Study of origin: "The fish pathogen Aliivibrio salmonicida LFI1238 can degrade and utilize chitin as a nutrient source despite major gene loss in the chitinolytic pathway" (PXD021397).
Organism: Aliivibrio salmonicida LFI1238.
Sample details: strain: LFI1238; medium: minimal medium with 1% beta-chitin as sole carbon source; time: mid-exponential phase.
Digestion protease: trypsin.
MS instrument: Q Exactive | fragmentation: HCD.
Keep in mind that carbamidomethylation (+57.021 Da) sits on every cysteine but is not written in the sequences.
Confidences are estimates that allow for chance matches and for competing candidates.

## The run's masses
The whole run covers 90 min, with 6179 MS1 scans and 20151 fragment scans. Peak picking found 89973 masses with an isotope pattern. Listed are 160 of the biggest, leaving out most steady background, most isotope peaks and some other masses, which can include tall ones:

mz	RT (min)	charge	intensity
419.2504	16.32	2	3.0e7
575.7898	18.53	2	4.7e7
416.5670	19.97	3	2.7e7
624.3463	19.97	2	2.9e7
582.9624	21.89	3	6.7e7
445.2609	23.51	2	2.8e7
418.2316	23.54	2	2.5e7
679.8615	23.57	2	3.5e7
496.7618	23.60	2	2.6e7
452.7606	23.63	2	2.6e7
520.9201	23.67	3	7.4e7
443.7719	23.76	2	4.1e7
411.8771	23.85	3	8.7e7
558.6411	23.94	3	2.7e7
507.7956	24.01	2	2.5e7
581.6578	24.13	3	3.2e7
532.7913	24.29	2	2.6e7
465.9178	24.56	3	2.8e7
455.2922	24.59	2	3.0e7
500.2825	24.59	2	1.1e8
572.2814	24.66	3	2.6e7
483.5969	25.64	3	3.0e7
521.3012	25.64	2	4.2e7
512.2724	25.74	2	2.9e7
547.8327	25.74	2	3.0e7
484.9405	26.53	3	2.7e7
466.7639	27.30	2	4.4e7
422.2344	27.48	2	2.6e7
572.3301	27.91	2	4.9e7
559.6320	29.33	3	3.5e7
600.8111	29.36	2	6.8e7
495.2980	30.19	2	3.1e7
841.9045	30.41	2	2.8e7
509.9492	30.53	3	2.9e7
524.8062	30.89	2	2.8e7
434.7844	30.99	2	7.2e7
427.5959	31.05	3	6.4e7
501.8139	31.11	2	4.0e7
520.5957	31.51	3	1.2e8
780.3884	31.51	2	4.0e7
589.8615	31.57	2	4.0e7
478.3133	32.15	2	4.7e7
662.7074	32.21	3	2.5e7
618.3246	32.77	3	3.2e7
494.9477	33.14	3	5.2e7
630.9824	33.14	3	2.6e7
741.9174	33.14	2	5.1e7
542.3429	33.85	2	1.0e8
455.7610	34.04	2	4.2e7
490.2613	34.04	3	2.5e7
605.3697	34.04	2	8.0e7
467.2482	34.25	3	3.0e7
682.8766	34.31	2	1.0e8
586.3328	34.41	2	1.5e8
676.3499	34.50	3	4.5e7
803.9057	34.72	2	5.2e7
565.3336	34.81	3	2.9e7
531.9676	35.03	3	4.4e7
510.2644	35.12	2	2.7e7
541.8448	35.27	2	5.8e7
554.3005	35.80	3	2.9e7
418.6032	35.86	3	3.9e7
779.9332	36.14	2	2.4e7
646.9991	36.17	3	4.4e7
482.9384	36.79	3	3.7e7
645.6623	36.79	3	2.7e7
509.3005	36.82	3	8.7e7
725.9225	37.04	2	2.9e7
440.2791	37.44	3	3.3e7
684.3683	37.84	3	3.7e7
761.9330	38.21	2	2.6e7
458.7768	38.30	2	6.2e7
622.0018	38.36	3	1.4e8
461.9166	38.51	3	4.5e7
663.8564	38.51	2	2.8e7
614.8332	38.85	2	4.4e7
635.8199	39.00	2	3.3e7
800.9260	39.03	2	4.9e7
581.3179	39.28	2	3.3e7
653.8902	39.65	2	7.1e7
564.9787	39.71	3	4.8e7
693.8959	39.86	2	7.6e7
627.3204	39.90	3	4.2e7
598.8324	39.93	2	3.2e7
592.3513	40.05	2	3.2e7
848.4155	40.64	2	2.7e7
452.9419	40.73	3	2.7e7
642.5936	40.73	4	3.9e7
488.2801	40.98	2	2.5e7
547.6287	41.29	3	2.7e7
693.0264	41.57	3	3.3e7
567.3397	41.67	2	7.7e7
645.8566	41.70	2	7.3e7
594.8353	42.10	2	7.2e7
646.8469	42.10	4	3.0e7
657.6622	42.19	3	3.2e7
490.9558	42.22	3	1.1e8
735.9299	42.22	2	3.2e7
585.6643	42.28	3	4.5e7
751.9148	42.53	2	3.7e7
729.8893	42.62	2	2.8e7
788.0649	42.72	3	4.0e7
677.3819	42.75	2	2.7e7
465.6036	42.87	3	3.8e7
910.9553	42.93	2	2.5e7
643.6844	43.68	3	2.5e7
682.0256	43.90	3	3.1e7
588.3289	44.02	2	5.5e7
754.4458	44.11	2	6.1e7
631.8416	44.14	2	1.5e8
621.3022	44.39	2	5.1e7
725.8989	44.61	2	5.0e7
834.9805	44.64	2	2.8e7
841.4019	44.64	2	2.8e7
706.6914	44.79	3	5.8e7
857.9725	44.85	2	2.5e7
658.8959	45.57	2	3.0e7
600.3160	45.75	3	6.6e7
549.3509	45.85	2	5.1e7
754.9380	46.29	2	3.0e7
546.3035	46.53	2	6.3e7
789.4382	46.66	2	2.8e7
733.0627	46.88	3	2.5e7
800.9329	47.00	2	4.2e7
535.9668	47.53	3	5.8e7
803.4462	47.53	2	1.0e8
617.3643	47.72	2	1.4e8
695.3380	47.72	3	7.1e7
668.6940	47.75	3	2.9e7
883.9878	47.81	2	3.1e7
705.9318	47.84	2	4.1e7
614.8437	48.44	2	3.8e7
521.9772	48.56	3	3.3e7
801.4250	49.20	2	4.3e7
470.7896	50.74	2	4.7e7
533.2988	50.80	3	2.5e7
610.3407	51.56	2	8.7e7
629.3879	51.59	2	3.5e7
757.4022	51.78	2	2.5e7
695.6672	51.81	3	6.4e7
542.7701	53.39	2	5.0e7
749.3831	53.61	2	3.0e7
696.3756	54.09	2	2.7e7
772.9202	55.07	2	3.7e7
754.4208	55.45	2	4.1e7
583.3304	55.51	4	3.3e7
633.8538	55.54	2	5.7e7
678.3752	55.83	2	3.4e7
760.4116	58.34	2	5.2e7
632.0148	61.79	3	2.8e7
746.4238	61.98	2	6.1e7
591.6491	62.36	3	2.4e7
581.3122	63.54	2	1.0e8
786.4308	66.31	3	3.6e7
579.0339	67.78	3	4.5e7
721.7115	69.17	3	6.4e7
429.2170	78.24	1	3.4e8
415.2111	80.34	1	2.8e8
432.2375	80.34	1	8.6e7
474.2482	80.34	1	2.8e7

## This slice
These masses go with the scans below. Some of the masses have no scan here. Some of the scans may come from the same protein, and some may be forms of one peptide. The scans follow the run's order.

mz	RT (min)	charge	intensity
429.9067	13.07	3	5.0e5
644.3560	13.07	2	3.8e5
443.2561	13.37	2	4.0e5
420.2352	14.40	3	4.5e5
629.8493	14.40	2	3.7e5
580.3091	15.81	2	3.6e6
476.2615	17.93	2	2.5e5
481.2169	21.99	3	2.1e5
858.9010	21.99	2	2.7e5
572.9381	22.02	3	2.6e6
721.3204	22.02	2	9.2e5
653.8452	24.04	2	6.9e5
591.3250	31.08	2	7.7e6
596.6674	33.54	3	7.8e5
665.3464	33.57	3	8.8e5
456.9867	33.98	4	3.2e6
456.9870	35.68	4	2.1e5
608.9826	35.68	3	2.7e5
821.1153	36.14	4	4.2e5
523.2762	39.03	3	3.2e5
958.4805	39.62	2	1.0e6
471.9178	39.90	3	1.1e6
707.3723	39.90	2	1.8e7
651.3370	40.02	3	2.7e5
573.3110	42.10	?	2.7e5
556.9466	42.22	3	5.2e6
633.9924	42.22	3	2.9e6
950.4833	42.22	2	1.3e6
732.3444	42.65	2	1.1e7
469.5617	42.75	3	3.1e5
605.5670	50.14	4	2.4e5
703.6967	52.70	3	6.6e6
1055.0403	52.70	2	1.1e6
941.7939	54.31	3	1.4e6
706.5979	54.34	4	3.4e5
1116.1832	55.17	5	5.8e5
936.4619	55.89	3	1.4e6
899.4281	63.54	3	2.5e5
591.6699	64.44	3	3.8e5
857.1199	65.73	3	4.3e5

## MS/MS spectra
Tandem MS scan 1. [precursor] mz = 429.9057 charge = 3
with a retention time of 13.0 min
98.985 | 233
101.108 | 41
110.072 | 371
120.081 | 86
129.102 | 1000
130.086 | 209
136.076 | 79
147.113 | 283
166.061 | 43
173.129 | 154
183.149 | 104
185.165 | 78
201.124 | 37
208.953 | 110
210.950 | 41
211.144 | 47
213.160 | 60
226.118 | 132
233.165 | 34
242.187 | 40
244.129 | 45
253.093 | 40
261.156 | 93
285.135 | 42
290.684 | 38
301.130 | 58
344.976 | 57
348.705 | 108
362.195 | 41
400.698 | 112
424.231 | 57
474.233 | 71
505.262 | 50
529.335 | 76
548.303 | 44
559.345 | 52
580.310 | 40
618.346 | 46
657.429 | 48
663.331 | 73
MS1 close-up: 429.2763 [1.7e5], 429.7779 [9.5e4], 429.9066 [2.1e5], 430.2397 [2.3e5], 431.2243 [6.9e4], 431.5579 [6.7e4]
Best candidate: KVLFHDTSVNK - 99%
Peak labels:
101.108: a1
110.072: imm H
120.081: imm F
129.102: y1-H2O
130.086: y1-NH3
147.113: y1
211.144: b2-NH3
244.129: y2-NH3
261.156: y2
362.195: b6-NH3^2
400.698: y7^2
424.231: prec-NH3^3
474.233: y8^2
548.303: y5
580.310: y10^2
663.331: y6

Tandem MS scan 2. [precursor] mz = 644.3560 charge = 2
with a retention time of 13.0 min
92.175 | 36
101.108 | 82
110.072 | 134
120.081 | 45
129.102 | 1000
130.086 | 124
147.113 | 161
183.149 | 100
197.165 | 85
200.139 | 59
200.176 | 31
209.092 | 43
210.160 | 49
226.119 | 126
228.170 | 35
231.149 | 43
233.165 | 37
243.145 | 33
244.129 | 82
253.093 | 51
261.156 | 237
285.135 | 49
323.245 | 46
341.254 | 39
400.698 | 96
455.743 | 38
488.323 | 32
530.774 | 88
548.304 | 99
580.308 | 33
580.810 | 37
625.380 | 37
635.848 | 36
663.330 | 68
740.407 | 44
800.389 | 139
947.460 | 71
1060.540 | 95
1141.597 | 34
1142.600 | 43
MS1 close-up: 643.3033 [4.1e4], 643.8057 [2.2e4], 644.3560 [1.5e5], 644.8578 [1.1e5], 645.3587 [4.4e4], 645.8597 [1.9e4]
Same neutral mass as scan 1, at another charge and at about the same time. Shared peaks include scan 1's y1, y2, y5, y6, y7^2 and y10^2.
Best candidate: KVLFHDTSVNK - 99%
Peak labels:
101.108: a1
110.072: imm H
120.081: imm F
129.102: y1-H2O
130.086: y1-NH3
147.113: y1
200.176: a2
210.160: b2-H2O
228.170: b2
243.145: y2-H2O
244.129: y2-NH3
253.093: int. HD
261.156: y2
285.135: int. FH
323.245: b3-H2O
341.254: b3
400.698: y7^2
455.743: b8-H2O^2
488.323: b4
530.774: y9^2
548.304: y5
580.308: y10^2
580.810: y10^2 isotope
625.380: b5
635.848: prec-NH3^2
663.330: y6
740.407: b6
800.389: y7
947.460: y8
1060.540: y9
1141.597: b10
1142.600: b10 isotope

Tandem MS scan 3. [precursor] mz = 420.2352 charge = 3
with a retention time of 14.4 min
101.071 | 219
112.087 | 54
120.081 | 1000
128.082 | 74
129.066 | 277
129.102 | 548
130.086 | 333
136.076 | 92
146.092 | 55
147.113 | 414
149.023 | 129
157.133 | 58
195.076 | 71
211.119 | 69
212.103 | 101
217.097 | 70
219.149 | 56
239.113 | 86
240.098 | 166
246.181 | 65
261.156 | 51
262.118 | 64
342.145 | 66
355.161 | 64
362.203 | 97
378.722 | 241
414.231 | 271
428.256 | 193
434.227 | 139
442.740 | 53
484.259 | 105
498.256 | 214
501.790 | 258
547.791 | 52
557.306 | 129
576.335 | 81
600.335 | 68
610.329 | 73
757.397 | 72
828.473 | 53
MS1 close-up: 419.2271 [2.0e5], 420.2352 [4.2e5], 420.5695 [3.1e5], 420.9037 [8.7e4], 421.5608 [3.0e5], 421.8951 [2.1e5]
Best candidate: QQFVRPEQVK - 99%
Peak labels:
101.071: a1
112.087: imm R-NH3
120.081: imm F
129.102: y1-H2O
130.086: y1-NH3
147.113: y1
239.113: b2-H2O
240.098: b2-NH3
246.181: y2
355.161: int. PEQ
378.722: y6^2
414.231: prec-H2O^3
428.256: y7^2
434.227: b7-H2O^2
498.256: b8-H2O^2
501.790: y8^2
547.791: b9-H2O^2
557.306: y9-NH3^2
600.335: y5

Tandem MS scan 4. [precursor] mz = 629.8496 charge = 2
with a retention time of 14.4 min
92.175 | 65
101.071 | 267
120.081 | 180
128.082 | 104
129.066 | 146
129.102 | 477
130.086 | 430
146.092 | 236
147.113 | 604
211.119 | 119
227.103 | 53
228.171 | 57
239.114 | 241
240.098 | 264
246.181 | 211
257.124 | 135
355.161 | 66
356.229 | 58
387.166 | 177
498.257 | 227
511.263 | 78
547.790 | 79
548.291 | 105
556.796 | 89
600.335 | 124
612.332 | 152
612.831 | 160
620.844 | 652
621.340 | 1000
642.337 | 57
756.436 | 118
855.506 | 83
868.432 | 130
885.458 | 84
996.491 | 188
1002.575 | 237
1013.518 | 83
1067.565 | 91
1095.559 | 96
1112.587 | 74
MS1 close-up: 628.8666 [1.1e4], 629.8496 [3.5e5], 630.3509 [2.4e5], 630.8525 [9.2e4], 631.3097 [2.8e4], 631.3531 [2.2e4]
The same neutral mass as scan 3, in a different charge state and at about the same time. Shared peaks include that scan's y1, y2 and y5.
Best candidate: QQFVRPEQVK - 99%
Peak labels:
101.071: a1
120.081: imm F
129.102: y1-H2O
130.086: y1-NH3
147.113: y1
227.103: int. PE
228.171: y2-H2O
239.114: b2-H2O
240.098: b2-NH3
246.181: y2
257.124: b2
355.161: int. PEQ
356.229: y3-H2O
387.166: b3-NH3
498.257: b8-H2O^2
511.263: int. RPEQ
547.790: b9-H2O^2
548.291: b9-H2O^2 isotope
556.796: b9^2
600.335: y5
620.844: prec-H2O^2
621.340: prec-NH3^2
642.337: b5-NH3
756.436: y6
855.506: y7
868.432: b7-NH3
885.458: b7
996.491: b8-NH3
1002.575: y8
1013.518: b8
1095.559: b9-NH3
1112.587: b9

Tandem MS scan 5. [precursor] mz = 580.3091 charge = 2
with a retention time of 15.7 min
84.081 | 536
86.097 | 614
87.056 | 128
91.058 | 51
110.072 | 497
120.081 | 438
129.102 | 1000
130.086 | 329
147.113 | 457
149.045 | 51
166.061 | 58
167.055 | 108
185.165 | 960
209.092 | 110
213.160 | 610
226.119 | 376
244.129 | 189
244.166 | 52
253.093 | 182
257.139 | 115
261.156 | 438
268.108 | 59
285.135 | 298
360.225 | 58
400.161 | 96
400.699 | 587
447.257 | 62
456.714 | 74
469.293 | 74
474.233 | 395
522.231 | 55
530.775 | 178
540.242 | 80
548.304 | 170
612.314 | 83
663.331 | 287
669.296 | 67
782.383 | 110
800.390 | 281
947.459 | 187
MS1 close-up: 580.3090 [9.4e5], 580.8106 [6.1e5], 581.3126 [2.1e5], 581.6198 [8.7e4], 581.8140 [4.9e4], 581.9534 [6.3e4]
Compared with scan 1, this peptide measures about 128.09 Da lighter. The peaks in common include scan 1's y1, y2, y5, y6 and y8^2.
Best candidate: VLFHDTSVNK - 99%
Peak labels:
84.081: imm K-NH3
86.097: imm L/I
87.056: imm N
110.072: imm H
120.081: imm F
129.102: y1-H2O
130.086: y1-NH3
147.113: y1
185.165: a2
213.160: b2
244.129: y2-NH3
253.093: int. HD
257.139: int. FH-CO
261.156: y2
285.135: int. FH
360.225: b3
400.161: int. FHD
400.699: b7^2
447.257: y4
474.233: y8^2
530.775: y9^2
548.304: y5
612.314: b5
663.331: y6
782.383: b7-H2O
800.390: b7
947.459: y8

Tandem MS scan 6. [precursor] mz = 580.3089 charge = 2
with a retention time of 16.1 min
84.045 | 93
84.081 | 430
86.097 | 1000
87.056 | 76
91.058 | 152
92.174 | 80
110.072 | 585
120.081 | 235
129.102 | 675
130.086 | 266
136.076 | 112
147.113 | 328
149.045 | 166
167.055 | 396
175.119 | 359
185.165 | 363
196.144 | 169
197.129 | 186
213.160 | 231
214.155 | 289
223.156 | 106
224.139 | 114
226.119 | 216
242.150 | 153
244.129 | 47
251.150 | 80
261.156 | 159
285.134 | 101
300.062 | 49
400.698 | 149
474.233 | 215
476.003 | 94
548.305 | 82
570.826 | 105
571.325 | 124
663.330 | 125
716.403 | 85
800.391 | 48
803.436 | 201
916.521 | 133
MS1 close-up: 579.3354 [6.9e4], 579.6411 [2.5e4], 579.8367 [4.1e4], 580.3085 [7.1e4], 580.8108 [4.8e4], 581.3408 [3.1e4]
Same precursor as scan 5 and at about the same time. Recurring here: scan 5's b2, b7, b7^2, y1, y2, y5, y6 and y8^2.
Best candidate: VLFHDTSVNK - 99%
Peak labels:
84.081: imm K-NH3
86.097: imm L/I
87.056: imm N
110.072: imm H
120.081: imm F
129.102: y1-H2O
130.086: y1-NH3
147.113: y1
185.165: a2
213.160: b2
244.129: y2-NH3
261.156: y2
285.134: int. FH
400.698: b7^2
474.233: y8^2
548.305: y5
663.330: y6
800.391: b7

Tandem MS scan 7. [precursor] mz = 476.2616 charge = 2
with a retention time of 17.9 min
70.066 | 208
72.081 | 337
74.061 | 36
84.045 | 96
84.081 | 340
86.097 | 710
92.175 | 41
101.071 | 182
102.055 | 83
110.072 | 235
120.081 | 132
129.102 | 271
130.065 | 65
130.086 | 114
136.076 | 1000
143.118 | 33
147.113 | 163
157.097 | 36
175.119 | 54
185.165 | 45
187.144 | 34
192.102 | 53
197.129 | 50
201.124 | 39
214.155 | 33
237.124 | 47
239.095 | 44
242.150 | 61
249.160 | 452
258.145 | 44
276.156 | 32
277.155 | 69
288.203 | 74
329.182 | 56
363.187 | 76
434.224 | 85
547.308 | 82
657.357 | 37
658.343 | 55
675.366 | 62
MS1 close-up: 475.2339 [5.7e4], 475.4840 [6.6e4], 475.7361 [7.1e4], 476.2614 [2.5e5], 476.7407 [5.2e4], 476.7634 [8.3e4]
Best candidate: YLQIASEK - 99%
Peak labels:
84.045: imm E-H2O
84.081: imm K-NH3
86.097: imm L/I
101.071: imm Q
102.055: imm E
129.102: y1-H2O
130.086: y1-NH3
136.076: imm Y
147.113: y1
214.155: int. LQ-CO
242.150: int. LQ
249.160: a2
258.145: y2-H2O
276.156: y2
277.155: b2
329.182: y6-H2O^2
363.187: y3
434.224: y4
547.308: y5
657.357: y6-H2O
658.343: y6-NH3
675.366: y6

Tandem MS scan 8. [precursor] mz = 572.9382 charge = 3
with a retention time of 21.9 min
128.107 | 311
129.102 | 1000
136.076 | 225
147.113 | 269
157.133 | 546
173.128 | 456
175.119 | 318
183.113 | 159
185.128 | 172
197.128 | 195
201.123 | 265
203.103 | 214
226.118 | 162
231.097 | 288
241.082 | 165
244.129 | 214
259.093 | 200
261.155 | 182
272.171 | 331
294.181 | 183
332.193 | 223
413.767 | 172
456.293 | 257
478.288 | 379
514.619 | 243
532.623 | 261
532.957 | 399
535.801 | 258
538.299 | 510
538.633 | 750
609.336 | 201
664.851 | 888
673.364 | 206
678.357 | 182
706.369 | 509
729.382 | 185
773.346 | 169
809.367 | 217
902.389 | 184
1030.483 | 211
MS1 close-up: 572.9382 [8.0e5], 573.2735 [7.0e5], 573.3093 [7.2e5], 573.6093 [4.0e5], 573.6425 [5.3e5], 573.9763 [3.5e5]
Best candidate: VTEEEVKEYYDANK - 99%
Peak labels:
129.102: y1-H2O
136.076: imm Y
147.113: y1
173.128: a2
183.113: b2-H2O
201.123: b2
244.129: y2-NH3
261.155: y2
332.193: y3
773.346: y6
809.367: y13^2
902.389: y7
1030.483: y8

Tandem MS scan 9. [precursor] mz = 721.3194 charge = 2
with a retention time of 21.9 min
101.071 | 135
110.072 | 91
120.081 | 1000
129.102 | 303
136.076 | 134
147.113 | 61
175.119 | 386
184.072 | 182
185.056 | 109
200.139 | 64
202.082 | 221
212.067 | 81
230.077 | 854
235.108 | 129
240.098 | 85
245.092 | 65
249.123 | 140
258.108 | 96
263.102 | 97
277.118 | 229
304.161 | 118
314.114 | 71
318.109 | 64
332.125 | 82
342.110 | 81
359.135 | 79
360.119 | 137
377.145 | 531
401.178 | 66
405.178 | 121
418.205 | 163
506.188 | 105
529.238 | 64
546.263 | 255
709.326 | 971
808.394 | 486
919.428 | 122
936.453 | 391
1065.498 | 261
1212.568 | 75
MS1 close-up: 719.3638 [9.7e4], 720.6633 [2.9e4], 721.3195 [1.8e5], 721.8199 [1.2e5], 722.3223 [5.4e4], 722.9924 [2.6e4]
Best candidate: NDFEQVYQNER - 99%
Peak labels:
101.071: imm Q
120.081: imm F
136.076: imm Y
175.119: y1
202.082: a2
212.067: b2-H2O
230.077: b2
235.108: int. DF-CO
240.098: int. EQ-H2O
249.123: int. FE-CO
258.108: int. EQ
263.102: int. DF
277.118: int. FE
304.161: y2
359.135: b3-H2O
360.119: b3-NH3
377.145: b3
401.178: y3-NH3
405.178: int. FEQ
418.205: y3
506.188: b4
529.238: y4-NH3
546.263: y4
709.326: y5
808.394: y6
919.428: y7-NH3
936.453: y7
1065.498: y8
1212.568: y9

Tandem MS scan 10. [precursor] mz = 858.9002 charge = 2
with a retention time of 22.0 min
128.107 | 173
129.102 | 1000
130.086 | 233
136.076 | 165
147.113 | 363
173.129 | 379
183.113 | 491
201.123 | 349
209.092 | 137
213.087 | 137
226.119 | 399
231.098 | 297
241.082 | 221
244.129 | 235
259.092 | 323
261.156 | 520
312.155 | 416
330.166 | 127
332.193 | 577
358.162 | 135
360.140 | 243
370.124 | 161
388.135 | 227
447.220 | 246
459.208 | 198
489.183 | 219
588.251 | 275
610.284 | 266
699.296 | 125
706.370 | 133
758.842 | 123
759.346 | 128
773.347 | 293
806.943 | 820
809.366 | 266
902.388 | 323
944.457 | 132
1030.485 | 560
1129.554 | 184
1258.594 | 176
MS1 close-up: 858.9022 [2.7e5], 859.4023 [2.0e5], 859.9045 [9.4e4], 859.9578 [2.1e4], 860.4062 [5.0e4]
The same neutral mass as scan 8, at another charge and at about the same time. Recurring here: scan 8's b2, y1, y2, y3, y6, y7, y8 and y13^2.
Best candidate: VTEEEVKEYYDANK - 99%
Peak labels:
129.102: y1-H2O
130.086: y1-NH3
136.076: imm Y
147.113: y1
173.129: a2
183.113: b2-H2O
201.123: b2
213.087: int. TE-H2O
231.098: int. TE
241.082: int. EE-H2O
244.129: y2-NH3
259.092: int. EE
261.156: y2
312.155: b3-H2O
330.166: b3
332.193: y3
358.162: int. EEV
360.140: int. TEE
370.124: int. EEE-H2O
388.135: int. EEE
447.220: y4
459.208: b4
489.183: int. TEEE
588.251: b5
610.284: y5
758.842: y12^2
759.346: y12^2 isotope
773.347: y6
809.366: y13^2
902.388: y7
944.457: b8
1030.485: y8
1129.554: y9
1258.594: y10

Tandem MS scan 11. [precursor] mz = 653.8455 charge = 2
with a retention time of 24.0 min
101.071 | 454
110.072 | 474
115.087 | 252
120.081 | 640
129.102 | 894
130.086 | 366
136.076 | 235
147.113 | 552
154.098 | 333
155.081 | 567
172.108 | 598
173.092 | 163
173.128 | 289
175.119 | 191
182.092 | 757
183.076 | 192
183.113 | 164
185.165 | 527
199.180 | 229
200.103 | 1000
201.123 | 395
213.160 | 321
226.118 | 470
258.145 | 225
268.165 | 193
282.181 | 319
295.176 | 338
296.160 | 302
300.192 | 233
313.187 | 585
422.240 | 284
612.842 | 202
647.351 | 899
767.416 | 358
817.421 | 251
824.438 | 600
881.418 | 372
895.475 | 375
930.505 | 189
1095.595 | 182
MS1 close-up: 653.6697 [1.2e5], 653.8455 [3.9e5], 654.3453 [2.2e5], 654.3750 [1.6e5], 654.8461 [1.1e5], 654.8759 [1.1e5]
Best candidate: QAILSM(+15.99)PQFQK - 99%
Peak labels:
101.071: a1
120.081: imm F
129.102: y1-H2O
130.086: y1-NH3
147.113: y1
172.108: a2
173.128: int. LS-CO
182.092: b2-H2O
183.076: b2-NH3
183.113: int. LS-H2O
200.103: b2
201.123: int. LS
226.118: int. PQ
258.145: y2-NH3
295.176: b3-H2O
296.160: b3-NH3
313.187: b3
422.240: y3
647.351: y5
817.421: y7-CH4SO
881.418: y7
930.505: y8-CH4SO
Further peaks fit a co-eluting peptide: IVSLAGPAVNNPR, 2+, precursor 654.38. Ions: y1 175.119, b2 213.160, b3 300.192, y7 767.416, y8 824.438, y9 895.475, y11 1095.595

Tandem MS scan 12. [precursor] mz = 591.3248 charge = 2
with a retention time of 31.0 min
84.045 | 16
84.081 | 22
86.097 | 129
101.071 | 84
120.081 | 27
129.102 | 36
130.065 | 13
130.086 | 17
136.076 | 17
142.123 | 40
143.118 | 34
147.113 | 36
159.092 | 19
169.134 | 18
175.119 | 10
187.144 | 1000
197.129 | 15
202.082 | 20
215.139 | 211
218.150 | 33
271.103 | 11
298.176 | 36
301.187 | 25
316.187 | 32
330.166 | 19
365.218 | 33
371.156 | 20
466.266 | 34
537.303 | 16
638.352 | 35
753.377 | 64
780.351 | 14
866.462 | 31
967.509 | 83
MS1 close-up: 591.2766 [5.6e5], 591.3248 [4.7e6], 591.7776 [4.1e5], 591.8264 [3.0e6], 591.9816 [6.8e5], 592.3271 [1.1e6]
Best candidate: TITLDTATFAK - 99%
Peak labels:
84.081: imm K-NH3
86.097: imm L/I
120.081: imm F
129.102: y1-H2O
130.086: y1-NH3
147.113: y1
187.144: a2
197.129: b2-H2O
215.139: b2
218.150: y2
298.176: b3-H2O
316.187: b3
330.166: int. TLD
365.218: y3
466.266: y4
537.303: y5
638.352: y6
753.377: y7
866.462: y8
967.509: y9

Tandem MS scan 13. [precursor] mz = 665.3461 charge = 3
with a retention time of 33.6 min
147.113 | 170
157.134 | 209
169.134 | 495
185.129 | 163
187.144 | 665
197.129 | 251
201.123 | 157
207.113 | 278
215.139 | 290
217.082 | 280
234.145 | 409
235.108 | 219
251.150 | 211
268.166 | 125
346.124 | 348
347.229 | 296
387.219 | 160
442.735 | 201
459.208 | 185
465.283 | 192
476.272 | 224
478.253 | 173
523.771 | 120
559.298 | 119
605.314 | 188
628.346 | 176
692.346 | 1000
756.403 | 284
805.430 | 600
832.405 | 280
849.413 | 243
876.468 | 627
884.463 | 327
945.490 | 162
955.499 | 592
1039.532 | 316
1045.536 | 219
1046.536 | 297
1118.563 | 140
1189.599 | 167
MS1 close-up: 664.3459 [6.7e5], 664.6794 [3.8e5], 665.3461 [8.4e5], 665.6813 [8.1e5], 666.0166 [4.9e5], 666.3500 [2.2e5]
Best candidate: TILHYQQAYAISEELSK - 99%
Peak labels:
147.113: y1
157.134: int. AI-CO
185.129: int. AI
187.144: a2
197.129: b2-H2O
201.123: int. IS
207.113: int. AY-CO
215.139: b2
217.082: int. SE
234.145: y2
235.108: int. AY
251.150: int. LH
346.124: int. SEE
347.229: y3
442.735: b7^2
459.208: int. ISEE
465.283: b4
476.272: y4
478.253: b8^2
605.314: y5
628.346: b5
692.346: y6
756.403: b6
805.430: y7
876.468: y8
884.463: b7
955.499: b8
1039.532: y9
1118.563: b9
1189.599: b10

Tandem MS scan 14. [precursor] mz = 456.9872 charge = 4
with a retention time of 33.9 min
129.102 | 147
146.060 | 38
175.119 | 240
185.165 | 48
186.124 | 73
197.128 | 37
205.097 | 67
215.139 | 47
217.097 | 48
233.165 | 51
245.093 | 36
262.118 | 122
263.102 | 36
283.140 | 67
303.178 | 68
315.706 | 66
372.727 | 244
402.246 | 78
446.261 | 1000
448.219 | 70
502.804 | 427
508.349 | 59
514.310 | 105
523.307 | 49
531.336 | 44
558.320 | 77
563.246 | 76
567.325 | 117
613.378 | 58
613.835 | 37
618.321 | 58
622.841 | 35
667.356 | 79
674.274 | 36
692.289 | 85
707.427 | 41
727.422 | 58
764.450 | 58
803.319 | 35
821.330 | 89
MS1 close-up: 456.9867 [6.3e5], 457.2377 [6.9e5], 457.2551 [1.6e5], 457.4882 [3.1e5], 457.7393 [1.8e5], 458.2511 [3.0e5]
Best candidate: DGKFDEEIFNVSLRR - 99%
Peak labels:
175.119: y1
186.124: int. GK
262.118: int. FN
263.102: int. FD
283.140: b3-H2O
315.706: y5^2
372.727: y6^2
446.261: y7^2
448.219: b4
502.804: y8^2
514.310: y4-NH3
531.336: y4
558.320: y9-H2O^2
563.246: b5
567.325: y9^2
613.378: y5-NH3
622.841: y10-H2O^2
674.274: b6-H2O
692.289: b6
727.422: y6-NH3
803.319: b7-H2O
821.330: b7

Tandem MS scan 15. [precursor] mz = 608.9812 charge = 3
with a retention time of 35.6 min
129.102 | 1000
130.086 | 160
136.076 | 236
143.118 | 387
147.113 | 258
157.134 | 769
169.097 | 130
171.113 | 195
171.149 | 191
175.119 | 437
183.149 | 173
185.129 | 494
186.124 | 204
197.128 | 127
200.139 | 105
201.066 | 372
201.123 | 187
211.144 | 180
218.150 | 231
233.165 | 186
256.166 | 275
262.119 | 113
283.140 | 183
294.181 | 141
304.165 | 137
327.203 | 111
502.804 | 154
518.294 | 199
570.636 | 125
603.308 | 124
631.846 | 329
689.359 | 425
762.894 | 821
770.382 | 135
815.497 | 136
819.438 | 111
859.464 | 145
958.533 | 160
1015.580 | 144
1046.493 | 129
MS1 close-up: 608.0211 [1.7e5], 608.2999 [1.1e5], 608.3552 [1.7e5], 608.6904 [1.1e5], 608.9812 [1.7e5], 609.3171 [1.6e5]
Best candidate: DGKFDEEIFNVSLRR - 90%
Peak labels:
175.119: y1
283.140: b3-H2O
502.804: y8^2
570.636: y14^3
603.308: prec-NH3^3
631.846: y10^2
689.359: y11^2
762.894: y12^2
Further peaks fit a co-eluting peptide: AIAAVNGPIAEALIGKDAK, 3+, precursor 608.02. Ions: y1 147.113, b2 185.129, y2 218.150, b3 256.166, b4 327.203, y5 518.294, y8 815.497, y10 1015.580

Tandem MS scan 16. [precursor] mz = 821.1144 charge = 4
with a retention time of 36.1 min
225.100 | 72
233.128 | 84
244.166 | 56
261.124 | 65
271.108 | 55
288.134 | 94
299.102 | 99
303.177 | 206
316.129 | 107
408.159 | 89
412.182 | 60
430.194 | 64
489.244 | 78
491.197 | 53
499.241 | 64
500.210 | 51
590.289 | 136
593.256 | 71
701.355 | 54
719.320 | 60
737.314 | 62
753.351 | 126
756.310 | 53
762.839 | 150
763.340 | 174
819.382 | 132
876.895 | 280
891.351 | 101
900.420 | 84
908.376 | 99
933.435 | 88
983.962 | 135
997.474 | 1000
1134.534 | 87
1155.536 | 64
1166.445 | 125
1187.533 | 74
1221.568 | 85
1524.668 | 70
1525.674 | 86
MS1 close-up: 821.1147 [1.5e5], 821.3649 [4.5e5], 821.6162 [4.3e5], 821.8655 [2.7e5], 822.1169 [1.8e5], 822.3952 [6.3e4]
Best candidate: WEDGKEYPYM(+15.99)TLDISSESHPFYTGEQR - 99%
Peak labels:
225.100: int. SH
233.128: int. YP-CO
261.124: int. YP
288.134: a2
303.177: y2
316.129: b2
408.159: int. PYM(+15.99)
430.194: int. EDGK
489.244: y4
499.241: y8^2
590.289: y5
719.320: y12^2
737.314: int. PYM(+15.99)TLD
753.351: y6
762.839: y13^2
763.340: y13^2 isotope
819.382: y14^2
876.895: y15^2
891.351: b7-NH3
900.420: y7
908.376: b7
933.435: y16^2
983.962: y17^2
997.474: y8
1134.534: y9
1155.536: y20-CH4SO^2
1187.533: y20^2
1221.568: y10
1524.668: y13
1525.674: y13 isotope

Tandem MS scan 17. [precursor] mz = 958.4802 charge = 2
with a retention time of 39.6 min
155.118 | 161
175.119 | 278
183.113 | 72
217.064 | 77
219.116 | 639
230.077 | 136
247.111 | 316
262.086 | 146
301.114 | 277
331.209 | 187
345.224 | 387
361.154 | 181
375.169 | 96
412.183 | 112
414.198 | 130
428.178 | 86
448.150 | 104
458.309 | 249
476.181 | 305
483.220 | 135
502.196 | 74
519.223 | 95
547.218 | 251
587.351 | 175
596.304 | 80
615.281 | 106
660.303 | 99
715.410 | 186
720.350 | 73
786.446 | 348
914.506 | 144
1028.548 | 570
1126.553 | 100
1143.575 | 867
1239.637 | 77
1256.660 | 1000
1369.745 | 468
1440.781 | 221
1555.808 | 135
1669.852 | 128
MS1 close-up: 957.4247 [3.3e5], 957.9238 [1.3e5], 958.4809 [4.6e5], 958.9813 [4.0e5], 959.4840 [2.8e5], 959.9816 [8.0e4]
Best candidate: M(+15.99)VNDALLDNQAQELGLR - 99%
Peak labels:
175.119: y1
183.113: b2-CH4SO
219.116: a2
230.077: int. ND
247.111: b2
301.114: int. NDA
345.224: y3
361.154: b3
412.183: b4-CH4SO
414.198: int. NDAL
458.309: y4
476.181: b4
483.220: b5-CH4SO
519.223: a5
547.218: b5
587.351: y5
596.304: b6-CH4SO
660.303: b6
715.410: y6
786.446: y7
914.506: y8
1028.548: y9
1126.553: y10-NH3
1143.575: y10
1239.637: y11-NH3
1256.660: y11
1369.745: y12
1440.781: y13
1555.808: y14
1669.852: y15

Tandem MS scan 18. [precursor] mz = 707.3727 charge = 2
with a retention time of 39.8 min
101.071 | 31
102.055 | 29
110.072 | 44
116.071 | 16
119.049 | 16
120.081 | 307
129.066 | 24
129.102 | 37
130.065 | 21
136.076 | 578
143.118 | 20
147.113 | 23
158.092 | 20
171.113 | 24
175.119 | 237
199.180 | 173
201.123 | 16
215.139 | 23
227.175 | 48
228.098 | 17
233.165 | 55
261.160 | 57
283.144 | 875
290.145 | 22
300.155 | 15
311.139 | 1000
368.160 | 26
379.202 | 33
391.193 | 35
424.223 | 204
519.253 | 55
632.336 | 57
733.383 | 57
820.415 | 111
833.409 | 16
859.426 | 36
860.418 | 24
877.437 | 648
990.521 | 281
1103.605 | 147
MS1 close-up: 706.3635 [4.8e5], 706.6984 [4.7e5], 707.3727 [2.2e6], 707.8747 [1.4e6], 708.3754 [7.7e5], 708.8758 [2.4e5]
Best candidate: YFLIGSTLQTDR - 99%
Peak labels:
101.071: imm Q
120.081: imm F
136.076: imm Y
143.118: int. IG-CO
158.092: y1-NH3
171.113: int. IG
175.119: y1
199.180: int. LI-CO
215.139: int. TL
227.175: int. LI
233.165: int. FL-CO
261.160: int. FL
283.144: a2
290.145: y2
311.139: b2
391.193: y3
424.223: b3
519.253: y4
632.336: y5
733.383: y6
820.415: y7
859.426: y8-H2O
860.418: y8-NH3
877.437: y8
990.521: y9
1103.605: y10

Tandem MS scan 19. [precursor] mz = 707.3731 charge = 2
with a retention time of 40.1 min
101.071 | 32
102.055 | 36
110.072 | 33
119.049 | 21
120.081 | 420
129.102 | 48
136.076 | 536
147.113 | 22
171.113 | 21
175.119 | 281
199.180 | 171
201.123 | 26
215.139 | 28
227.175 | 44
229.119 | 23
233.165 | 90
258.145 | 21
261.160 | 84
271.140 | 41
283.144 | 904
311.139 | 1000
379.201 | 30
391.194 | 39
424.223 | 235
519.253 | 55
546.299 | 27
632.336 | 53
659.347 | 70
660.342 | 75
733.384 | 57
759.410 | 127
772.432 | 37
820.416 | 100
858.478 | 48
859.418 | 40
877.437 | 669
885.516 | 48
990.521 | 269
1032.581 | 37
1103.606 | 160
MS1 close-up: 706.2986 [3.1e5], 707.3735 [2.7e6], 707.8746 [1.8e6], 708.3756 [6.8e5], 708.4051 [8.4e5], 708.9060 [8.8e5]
Same precursor as scan 18 and at about the same time. Shared peaks include scan 18's y3, y4, y5, y6, y7, y8, y9 and y10.
Best candidate: YFLIGSTLQTDR - 99%
Peak labels:
101.071: imm Q
120.081: imm F
136.076: imm Y
171.113: int. IG
175.119: y1
199.180: int. LI-CO
215.139: int. TL
227.175: int. LI
233.165: int. FL-CO
258.145: int. IGS
261.160: int. FL
283.144: a2
311.139: b2
391.194: y3
424.223: b3
519.253: y4
632.336: y5
733.384: y6
820.416: y7
859.418: y8-H2O
877.437: y8
990.521: y9
1103.606: y10

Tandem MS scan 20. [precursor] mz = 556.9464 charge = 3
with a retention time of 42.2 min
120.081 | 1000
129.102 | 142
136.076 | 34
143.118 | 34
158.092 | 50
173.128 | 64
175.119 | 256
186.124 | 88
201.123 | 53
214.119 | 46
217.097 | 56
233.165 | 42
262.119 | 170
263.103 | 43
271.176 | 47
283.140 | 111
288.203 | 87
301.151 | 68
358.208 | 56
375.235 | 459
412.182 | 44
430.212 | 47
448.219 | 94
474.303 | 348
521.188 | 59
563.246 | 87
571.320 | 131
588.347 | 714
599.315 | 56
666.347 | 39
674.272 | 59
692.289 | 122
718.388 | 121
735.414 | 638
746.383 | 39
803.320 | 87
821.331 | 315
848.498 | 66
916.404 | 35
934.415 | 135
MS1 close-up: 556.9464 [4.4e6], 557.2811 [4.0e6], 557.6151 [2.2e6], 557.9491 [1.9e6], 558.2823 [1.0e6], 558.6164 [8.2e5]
Against scan 14, this peptide measures about 156.10 Da lighter. Shared peaks include scan 14's b4, b5, b6, b7 and y1. Moved by the same mass: scan 14's y4 to 375.235 (y3 here).
Best candidate: DGKFDEEIFNVSLR - 99%
Peak labels:
120.081: imm F
158.092: y1-NH3
173.128: int. SL-CO
175.119: y1
186.124: int. GK
201.123: int. SL
214.119: int. NV
262.119: int. FN
263.103: int. FD
271.176: y2-NH3
283.140: b3-H2O
288.203: y2
301.151: b3
358.208: y3-NH3
375.235: y3
430.212: b4-H2O
448.219: b4
474.303: y4
521.188: int. FDEE
563.246: b5
571.320: y5-NH3
588.347: y5
674.272: b6-H2O
692.289: b6
718.388: y6-NH3
735.414: y6
803.320: b7-H2O
821.331: b7
848.498: y7
916.404: b8-H2O
934.415: b8

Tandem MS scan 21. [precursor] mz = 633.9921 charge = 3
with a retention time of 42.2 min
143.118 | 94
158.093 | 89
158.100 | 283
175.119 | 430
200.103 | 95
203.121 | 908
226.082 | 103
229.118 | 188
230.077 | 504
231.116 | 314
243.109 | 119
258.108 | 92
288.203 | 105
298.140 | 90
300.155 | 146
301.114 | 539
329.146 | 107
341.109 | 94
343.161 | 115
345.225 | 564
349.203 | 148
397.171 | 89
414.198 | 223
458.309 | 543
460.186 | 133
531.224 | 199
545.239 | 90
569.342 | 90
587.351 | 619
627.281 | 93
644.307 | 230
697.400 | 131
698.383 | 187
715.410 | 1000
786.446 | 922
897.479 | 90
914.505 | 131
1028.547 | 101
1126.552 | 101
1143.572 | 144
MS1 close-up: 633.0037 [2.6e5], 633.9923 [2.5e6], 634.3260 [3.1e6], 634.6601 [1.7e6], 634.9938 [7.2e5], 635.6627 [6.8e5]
Relative to scan 17, the neutral mass is about 15.99 Da lighter. The peaks in common include that scan's y3, y4, y5, y6, y7, y8, y9 and y10. Moved by the same mass: that scan's b2 to 231.116, b4 to 460.186, b5 to 531.224, b6 to 644.307.
Best candidate: MVNDALLDNQAQELGLR - 99%
Peak labels:
158.093: y1-NH3
175.119: y1
200.103: int. QA
203.121: a2
229.118: int. LD
230.077: int. ND
231.116: b2
243.109: int. NQ
258.108: int. QE
288.203: y2
300.155: int. DAL
301.114: int. NDA
329.146: int. VND
343.161: int. LDN
345.225: y3
349.203: y6-H2O^2
414.198: int. NDAL
458.309: y4
460.186: b4
531.224: b5
569.342: y5-H2O
587.351: y5
627.281: b6-NH3
644.307: b6
697.400: y6-H2O
698.383: y6-NH3
715.410: y6
786.446: y7
897.479: y8-NH3
914.505: y8
1028.547: y9
1126.552: y10-NH3
1143.572: y10

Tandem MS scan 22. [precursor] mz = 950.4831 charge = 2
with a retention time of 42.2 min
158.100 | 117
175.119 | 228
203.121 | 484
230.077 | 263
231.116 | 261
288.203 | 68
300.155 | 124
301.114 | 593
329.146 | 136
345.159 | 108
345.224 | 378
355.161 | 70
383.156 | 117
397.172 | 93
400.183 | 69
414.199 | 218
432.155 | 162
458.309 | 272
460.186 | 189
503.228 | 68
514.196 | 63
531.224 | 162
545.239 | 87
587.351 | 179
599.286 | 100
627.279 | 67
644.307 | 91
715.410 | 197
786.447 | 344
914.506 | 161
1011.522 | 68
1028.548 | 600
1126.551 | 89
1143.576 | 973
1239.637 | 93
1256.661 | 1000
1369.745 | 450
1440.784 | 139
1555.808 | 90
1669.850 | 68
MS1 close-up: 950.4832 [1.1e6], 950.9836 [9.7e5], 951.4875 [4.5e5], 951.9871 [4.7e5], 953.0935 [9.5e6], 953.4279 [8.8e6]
Same neutral mass as scan 21, in a different charge state and at about the same time. Shared peaks include that scan's y3, y4, y5, y6, y7, y8, y9 and y10.
Best candidate: MVNDALLDNQAQELGLR - 99%
Peak labels:
175.119: y1
203.121: a2
230.077: int. ND
231.116: b2
288.203: y2
300.155: int. DAL
301.114: int. NDA
329.146: int. VND
345.159: b3
345.224: y3
400.183: int. VNDA
414.199: int. NDAL
458.309: y4
460.186: b4
503.228: a5
514.196: b5-NH3
531.224: b5
587.351: y5
627.279: b6-NH3
644.307: b6
715.410: y6
786.447: y7
914.506: y8
1011.522: y9-NH3
1028.548: y9
1126.551: y10-NH3
1143.576: y10
1239.637: y11-NH3
1256.661: y11
1369.745: y12
1440.784: y13
1555.808: y14
1669.850: y15

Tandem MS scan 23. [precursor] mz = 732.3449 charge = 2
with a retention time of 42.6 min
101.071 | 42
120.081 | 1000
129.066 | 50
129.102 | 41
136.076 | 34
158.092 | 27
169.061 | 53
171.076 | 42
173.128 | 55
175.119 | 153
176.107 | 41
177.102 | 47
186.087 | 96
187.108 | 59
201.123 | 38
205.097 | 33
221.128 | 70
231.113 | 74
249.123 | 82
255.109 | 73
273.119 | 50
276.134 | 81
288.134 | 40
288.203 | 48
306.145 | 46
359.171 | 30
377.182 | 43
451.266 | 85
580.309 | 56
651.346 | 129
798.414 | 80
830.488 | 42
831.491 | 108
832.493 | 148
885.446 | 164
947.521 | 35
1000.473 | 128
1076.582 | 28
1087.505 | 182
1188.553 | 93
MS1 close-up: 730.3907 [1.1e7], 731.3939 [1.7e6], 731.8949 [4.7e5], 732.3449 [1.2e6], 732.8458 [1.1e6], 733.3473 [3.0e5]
Best candidate: AGFTSDSFAEYLR - 99%
Peak labels:
101.071: a2
120.081: imm F
129.066: b2
136.076: imm Y
158.092: y1-NH3
175.119: y1
177.102: int. GF-CO
205.097: int. GF
221.128: int. FT-CO
231.113: int. FT-H2O
249.123: int. FT
276.134: b3
288.134: int. GFT-H2O
288.203: y2
306.145: int. GFT
359.171: b4-H2O
377.182: b4
451.266: y3
580.309: y4
651.346: y5
798.414: y6
885.446: y7
1000.473: y8
1087.505: y9
1188.553: y10

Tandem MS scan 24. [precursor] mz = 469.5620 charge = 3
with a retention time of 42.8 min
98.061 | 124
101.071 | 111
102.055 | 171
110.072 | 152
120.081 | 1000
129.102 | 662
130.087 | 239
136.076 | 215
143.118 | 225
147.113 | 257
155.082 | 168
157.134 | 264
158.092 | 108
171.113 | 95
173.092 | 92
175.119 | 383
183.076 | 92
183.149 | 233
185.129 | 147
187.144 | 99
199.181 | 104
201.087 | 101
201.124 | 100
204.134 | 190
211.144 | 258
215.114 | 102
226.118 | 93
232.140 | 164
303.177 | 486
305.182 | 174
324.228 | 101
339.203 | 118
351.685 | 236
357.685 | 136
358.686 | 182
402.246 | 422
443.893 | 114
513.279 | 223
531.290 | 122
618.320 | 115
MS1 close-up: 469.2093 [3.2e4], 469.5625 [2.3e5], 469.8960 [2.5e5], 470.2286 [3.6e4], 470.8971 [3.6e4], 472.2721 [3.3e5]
Best candidate: unassigned

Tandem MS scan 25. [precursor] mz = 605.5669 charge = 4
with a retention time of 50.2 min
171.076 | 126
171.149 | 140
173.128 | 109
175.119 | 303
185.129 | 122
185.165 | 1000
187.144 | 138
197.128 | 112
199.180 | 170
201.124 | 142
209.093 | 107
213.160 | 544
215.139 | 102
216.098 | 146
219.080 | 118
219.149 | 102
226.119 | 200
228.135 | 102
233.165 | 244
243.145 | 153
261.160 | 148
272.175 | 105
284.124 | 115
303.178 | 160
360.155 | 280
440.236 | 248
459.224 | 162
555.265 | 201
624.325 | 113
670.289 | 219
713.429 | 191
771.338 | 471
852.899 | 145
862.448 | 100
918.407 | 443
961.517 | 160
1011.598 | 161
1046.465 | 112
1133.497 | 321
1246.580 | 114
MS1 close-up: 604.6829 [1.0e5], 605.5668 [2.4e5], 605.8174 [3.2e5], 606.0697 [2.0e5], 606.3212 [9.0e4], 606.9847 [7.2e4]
Best candidate: VLIFNKPFDVLSQFTDDQHR - 99%
Peak labels:
173.128: int. LS-CO
175.119: y1
185.165: a2
201.124: int. LS
213.160: b2
216.098: int. SQ
233.165: int. IF-CO
243.145: int. NK
261.160: int. IF
360.155: int. PFD
440.236: y3
459.224: int. PFDV
555.265: y4
670.289: y5
771.338: y6
852.899: y14^2
918.407: y7
1046.465: y8
1133.497: y9
1246.580: y10

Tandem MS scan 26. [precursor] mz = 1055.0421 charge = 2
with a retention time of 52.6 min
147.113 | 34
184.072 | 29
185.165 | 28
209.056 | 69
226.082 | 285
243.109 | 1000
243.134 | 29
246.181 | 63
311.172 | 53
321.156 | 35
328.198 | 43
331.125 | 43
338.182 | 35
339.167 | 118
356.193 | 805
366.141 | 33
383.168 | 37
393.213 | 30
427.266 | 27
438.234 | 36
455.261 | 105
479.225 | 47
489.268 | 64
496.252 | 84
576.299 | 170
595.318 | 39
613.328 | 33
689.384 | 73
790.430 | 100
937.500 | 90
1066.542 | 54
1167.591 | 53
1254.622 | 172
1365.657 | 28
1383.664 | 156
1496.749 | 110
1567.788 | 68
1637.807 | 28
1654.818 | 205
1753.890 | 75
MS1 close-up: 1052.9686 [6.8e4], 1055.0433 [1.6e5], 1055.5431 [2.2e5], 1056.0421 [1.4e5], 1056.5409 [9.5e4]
Best candidate: NQLVSALESTEFTLSNEVK - 99%
Peak labels:
147.113: y1
226.082: b2-NH3
243.109: b2
243.134: int. LE
246.181: y2
328.198: a3
331.125: int. SNE
338.182: b3-H2O
339.167: b3-NH3
356.193: b3
427.266: a4
438.234: b4-NH3
455.261: b4
489.268: y4
576.299: y5
595.318: b6-H2O
613.328: b6
689.384: y6
790.430: y7
937.500: y8
1066.542: y9
1167.591: y10
1254.622: y11
1365.657: y12-H2O
1383.664: y12
1496.749: y13
1567.788: y14
1654.818: y15
1753.890: y16

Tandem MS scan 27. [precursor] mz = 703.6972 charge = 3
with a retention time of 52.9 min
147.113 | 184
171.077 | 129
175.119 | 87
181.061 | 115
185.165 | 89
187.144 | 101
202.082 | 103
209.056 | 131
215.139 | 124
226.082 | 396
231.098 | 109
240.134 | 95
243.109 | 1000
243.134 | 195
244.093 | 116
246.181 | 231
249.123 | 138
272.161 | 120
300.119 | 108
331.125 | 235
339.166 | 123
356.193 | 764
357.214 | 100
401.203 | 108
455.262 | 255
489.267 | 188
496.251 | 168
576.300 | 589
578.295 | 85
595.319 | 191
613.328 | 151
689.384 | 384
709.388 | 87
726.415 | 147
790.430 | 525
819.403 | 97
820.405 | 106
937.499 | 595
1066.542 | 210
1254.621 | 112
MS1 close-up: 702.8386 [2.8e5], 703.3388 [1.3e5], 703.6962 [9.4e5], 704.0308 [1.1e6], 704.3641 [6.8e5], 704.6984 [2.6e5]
Same neutral mass as scan 26, in a different charge state and at about the same time. Shared peaks include that scan's y2, y4, y5, y6, y7, y8, y9 and y11.
Best candidate: NQLVSALESTEFTLSNEVK - 99%
Peak labels:
147.113: y1
187.144: int. TL-CO
202.082: int. SN
215.139: int. TL
226.082: b2-NH3
231.098: int. TE
243.109: b2
243.134: int. LE
244.093: int. NE
246.181: y2
249.123: int. FT
272.161: int. SAL
331.125: int. SNE
339.166: b3-NH3
356.193: b3
357.214: y3-H2O
401.203: int. SALE
455.262: b4
489.267: y4
576.300: y5
595.319: b6-H2O
613.328: b6
689.384: y6
709.388: b7-NH3
726.415: b7
790.430: y7
819.403: y15-NH3^2
937.499: y8
1066.542: y9
1254.621: y11

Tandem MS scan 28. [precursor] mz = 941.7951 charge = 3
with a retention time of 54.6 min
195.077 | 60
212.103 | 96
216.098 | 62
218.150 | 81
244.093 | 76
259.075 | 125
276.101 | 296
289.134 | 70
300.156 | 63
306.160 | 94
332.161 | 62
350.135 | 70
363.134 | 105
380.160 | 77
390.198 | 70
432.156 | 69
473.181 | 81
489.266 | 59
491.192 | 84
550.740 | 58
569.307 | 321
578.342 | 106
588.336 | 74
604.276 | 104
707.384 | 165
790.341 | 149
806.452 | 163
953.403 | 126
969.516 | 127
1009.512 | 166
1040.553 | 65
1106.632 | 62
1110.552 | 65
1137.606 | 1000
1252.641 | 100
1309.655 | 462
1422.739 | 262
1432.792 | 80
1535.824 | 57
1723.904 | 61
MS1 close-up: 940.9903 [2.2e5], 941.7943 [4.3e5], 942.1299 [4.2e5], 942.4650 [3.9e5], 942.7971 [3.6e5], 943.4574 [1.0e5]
Best candidate: M(+15.99)QSQLGEYFSTLLGDPAYVEQFRK - 99%
Peak labels:
212.103: b2-CH4SO
216.098: int. QS
259.075: b2-NH3
276.101: b2
300.156: int. LGE
332.161: int. PAY
350.135: int. GEY
363.134: b3
473.181: b4-H2O
491.192: b4
569.307: y9^2
578.342: y4
604.276: b5
707.384: y5
790.341: b7
806.452: y6
953.403: b8
969.516: y7
1040.553: y8
1110.552: y19^2
1137.606: y9
1252.641: y10
1309.655: y11
1422.739: y12
1535.824: y13
1723.904: y15

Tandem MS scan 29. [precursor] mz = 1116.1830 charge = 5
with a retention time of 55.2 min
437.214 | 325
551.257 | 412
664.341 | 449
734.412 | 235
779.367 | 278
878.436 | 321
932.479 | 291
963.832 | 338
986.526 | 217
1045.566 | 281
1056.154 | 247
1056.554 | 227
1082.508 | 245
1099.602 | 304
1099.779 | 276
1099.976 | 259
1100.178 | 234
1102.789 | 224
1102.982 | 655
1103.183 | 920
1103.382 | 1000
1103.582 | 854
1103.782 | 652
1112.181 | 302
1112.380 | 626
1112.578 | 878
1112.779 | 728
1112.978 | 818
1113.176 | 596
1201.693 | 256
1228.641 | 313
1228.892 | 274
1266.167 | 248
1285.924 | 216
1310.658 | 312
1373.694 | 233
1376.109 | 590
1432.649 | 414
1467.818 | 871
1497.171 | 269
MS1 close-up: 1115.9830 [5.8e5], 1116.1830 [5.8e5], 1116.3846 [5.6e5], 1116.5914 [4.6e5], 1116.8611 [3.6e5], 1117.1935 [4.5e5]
Best candidate: not identified

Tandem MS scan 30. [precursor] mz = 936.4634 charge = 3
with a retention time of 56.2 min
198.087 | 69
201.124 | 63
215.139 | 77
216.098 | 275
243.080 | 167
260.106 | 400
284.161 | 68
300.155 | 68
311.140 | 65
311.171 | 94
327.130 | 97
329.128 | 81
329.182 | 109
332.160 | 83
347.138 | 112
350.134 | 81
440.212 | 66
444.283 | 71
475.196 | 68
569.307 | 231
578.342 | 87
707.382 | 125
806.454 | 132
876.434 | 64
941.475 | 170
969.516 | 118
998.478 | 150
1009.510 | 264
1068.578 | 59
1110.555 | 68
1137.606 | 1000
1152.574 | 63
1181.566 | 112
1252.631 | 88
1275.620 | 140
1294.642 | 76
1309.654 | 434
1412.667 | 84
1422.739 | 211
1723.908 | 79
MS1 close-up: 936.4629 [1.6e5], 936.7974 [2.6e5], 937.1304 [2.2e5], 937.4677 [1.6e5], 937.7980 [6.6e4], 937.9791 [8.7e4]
Compared with scan 28, the neutral mass is about 16.00 Da lighter. The peaks in common include scan 28's y7, y9, y9^2, y10, y11, y12, y15 and y19^2. Shifted by that mass: scan 28's b2 to 260.106, b3 to 347.138, b4 to 475.196.
Best candidate: MQSQLGEYFSTLLGDPAYVEQFRK - 99%
Peak labels:
198.087: int. QS-H2O
215.139: int. TL
216.098: int. QS
243.080: b2-NH3
260.106: b2
300.155: int. LGE
311.140: int. YF
311.171: int. SQL-H2O
329.128: b3-H2O
329.182: int. SQL
332.160: int. PAY
347.138: b3
350.134: int. GEY
475.196: b4
569.307: y9^2
578.342: y4
707.382: y5
806.454: y6
969.516: y7
1110.555: y19^2
1137.606: y9
1252.631: y10
1309.654: y11
1422.739: y12
1723.908: y15

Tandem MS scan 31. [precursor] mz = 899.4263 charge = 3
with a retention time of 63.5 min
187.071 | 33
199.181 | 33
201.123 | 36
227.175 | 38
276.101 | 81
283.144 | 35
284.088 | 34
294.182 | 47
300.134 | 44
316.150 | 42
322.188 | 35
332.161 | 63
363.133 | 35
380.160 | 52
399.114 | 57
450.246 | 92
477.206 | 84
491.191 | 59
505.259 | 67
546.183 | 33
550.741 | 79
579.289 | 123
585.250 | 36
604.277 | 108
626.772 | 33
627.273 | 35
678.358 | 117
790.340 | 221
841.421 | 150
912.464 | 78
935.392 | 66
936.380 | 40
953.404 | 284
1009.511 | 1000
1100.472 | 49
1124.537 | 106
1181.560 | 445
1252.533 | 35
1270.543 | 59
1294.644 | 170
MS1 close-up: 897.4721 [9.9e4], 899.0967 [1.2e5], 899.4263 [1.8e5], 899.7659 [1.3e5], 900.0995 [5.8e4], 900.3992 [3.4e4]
Best candidate: M(+15.99)QSQLGEYFSTLLGDPAYVEQFR via the M+1 peak - 99%
Peak labels:
187.071: int. GE
199.181: int. LL-CO
227.175: int. LL
276.101: b2
322.188: y2
332.161: int. PAY
363.133: b3
450.246: y3
491.191: b4
505.259: y8^2
579.289: y4
604.277: b5
678.358: y5
790.340: b7
841.421: y6
912.464: y7
935.392: b8-H2O
936.380: b8-NH3
953.404: b8
1009.511: y8
1100.472: b9
1124.537: y9
1181.560: y10
1270.543: b11-H2O
1294.644: y11

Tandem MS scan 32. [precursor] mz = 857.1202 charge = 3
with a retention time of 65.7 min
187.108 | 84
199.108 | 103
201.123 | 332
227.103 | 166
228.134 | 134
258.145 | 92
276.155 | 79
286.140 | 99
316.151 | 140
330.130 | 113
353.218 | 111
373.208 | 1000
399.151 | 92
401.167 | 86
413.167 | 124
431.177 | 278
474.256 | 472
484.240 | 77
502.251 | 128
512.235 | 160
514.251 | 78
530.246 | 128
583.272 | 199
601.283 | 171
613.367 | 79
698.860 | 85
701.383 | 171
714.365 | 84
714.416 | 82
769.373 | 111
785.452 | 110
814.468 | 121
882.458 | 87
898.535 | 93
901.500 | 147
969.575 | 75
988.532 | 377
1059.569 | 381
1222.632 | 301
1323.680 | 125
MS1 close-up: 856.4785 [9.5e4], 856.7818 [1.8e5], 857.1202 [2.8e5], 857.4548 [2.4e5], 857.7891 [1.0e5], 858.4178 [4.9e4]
Best candidate: unassigned
Seems to contain ions of: TIAAIEAGDKEAATAALAIATPLLDR, 3+, precursor 856.14. Ions: y5 613.367, y6 714.416, y7 785.452, y8 898.535, y9 969.575

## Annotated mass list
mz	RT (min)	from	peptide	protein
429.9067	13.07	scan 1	KVLFHDTSVNK	rpmE2
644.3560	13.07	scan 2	KVLFHDTSVNK	rpmE2
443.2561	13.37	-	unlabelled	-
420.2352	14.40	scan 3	QQFVRPEQVK	Periplasmic chaperone PpiD (B6EHK8)
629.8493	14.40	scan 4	QQFVRPEQVK	Periplasmic chaperone PpiD (B6EHK8)
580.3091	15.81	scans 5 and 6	VLFHDTSVNK	rpmE2
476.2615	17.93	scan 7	YLQIASEK	Outer membrane protein (B6ENQ5)
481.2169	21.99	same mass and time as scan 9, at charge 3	NDFEQVYQNER	Periplasmic chaperone PpiD (B6EHK8)
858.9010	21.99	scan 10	VTEEEVKEYYDANK	Periplasmic chaperone PpiD (B6EHK8)
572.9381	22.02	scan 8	VTEEEVKEYYDANK	Periplasmic chaperone PpiD (B6EHK8)
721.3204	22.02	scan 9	NDFEQVYQNER	Periplasmic chaperone PpiD (B6EHK8)
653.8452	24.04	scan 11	QAILSM(+15.99)PQFQK	Periplasmic chaperone PpiD (B6EHK8)
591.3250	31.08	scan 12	TITLDTATFAK	Periplasmic chaperone PpiD (B6EHK8)
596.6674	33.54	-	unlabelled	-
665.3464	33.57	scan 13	TILHYQQAYAISEELSK	Outer membrane protein (B6ENQ5)
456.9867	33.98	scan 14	DGKFDEEIFNVSLRR	Periplasmic chaperone PpiD (B6EHK8)
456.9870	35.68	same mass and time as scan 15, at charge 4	DGKFDEEIFNVSLRR	Periplasmic chaperone PpiD (B6EHK8)
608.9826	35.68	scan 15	DGKFDEEIFNVSLRR	Periplasmic chaperone PpiD (B6EHK8)
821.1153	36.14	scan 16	WEDGKEYPYM(+15.99)TLDISSESHPFYTGEQR	rpmE2
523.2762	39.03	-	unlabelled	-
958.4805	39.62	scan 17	M(+15.99)VNDALLDNQAQELGLR	Periplasmic chaperone PpiD (B6EHK8)
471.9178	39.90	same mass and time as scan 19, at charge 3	YFLIGSTLQTDR	rpmE2
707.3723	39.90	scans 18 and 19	YFLIGSTLQTDR	rpmE2
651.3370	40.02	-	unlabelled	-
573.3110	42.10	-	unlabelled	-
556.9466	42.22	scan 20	DGKFDEEIFNVSLR	Periplasmic chaperone PpiD (B6EHK8)
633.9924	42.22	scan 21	MVNDALLDNQAQELGLR	Periplasmic chaperone PpiD (B6EHK8)
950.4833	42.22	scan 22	MVNDALLDNQAQELGLR	Periplasmic chaperone PpiD (B6EHK8)
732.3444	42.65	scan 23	AGFTSDSFAEYLR	Periplasmic chaperone PpiD (B6EHK8)
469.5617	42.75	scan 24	unlabelled	-
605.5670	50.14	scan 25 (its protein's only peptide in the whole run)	VLIFNKPFDVLSQFTDDQHR	rluE (rests on one peptide)
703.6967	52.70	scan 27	NQLVSALESTEFTLSNEVK	Periplasmic chaperone PpiD (B6EHK8)
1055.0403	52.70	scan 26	NQLVSALESTEFTLSNEVK	Periplasmic chaperone PpiD (B6EHK8)
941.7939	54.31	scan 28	M(+15.99)QSQLGEYFSTLLGDPAYVEQFRK	Periplasmic chaperone PpiD (B6EHK8)
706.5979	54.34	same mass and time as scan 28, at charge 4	M(+15.99)QSQLGEYFSTLLGDPAYVEQFRK	Periplasmic chaperone PpiD (B6EHK8)
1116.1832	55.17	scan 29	unlabelled	-
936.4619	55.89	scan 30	MQSQLGEYFSTLLGDPAYVEQFRK	Periplasmic chaperone PpiD (B6EHK8)
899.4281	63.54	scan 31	M(+15.99)QSQLGEYFSTLLGDPAYVEQFR via the M+1 peak	Periplasmic chaperone PpiD (B6EHK8)
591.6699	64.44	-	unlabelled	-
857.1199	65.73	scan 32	unlabelled	-

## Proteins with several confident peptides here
- Scans 1, 2, 5, 6, 16, 18 and 19: 4 peptides of Large ribosomal subunit protein bL31B (rpmE2, B6EHZ6). These scans cover residues 11-33 and 37-63 of its 85 residues.
- Scans 3, 4, 8, 9, 10, 11, 12, 14, 15, 17, 20, 21, 22, 23, 26, 27, 28, 30 and 31: 12 peptides of Periplasmic chaperone PpiD (VSAL_I0823, B6EHK8). These scans cover residues 53-63, 66-89, 95-111, 119-157, 163-181, 195-205 and 209-232 of its 618 residues.
- Scans 7 and 13: 2 peptides of Outer membrane protein (VSAL_I1864, B6ENQ5). These scans cover residues 24-40 and 76-83 of its 144 residues.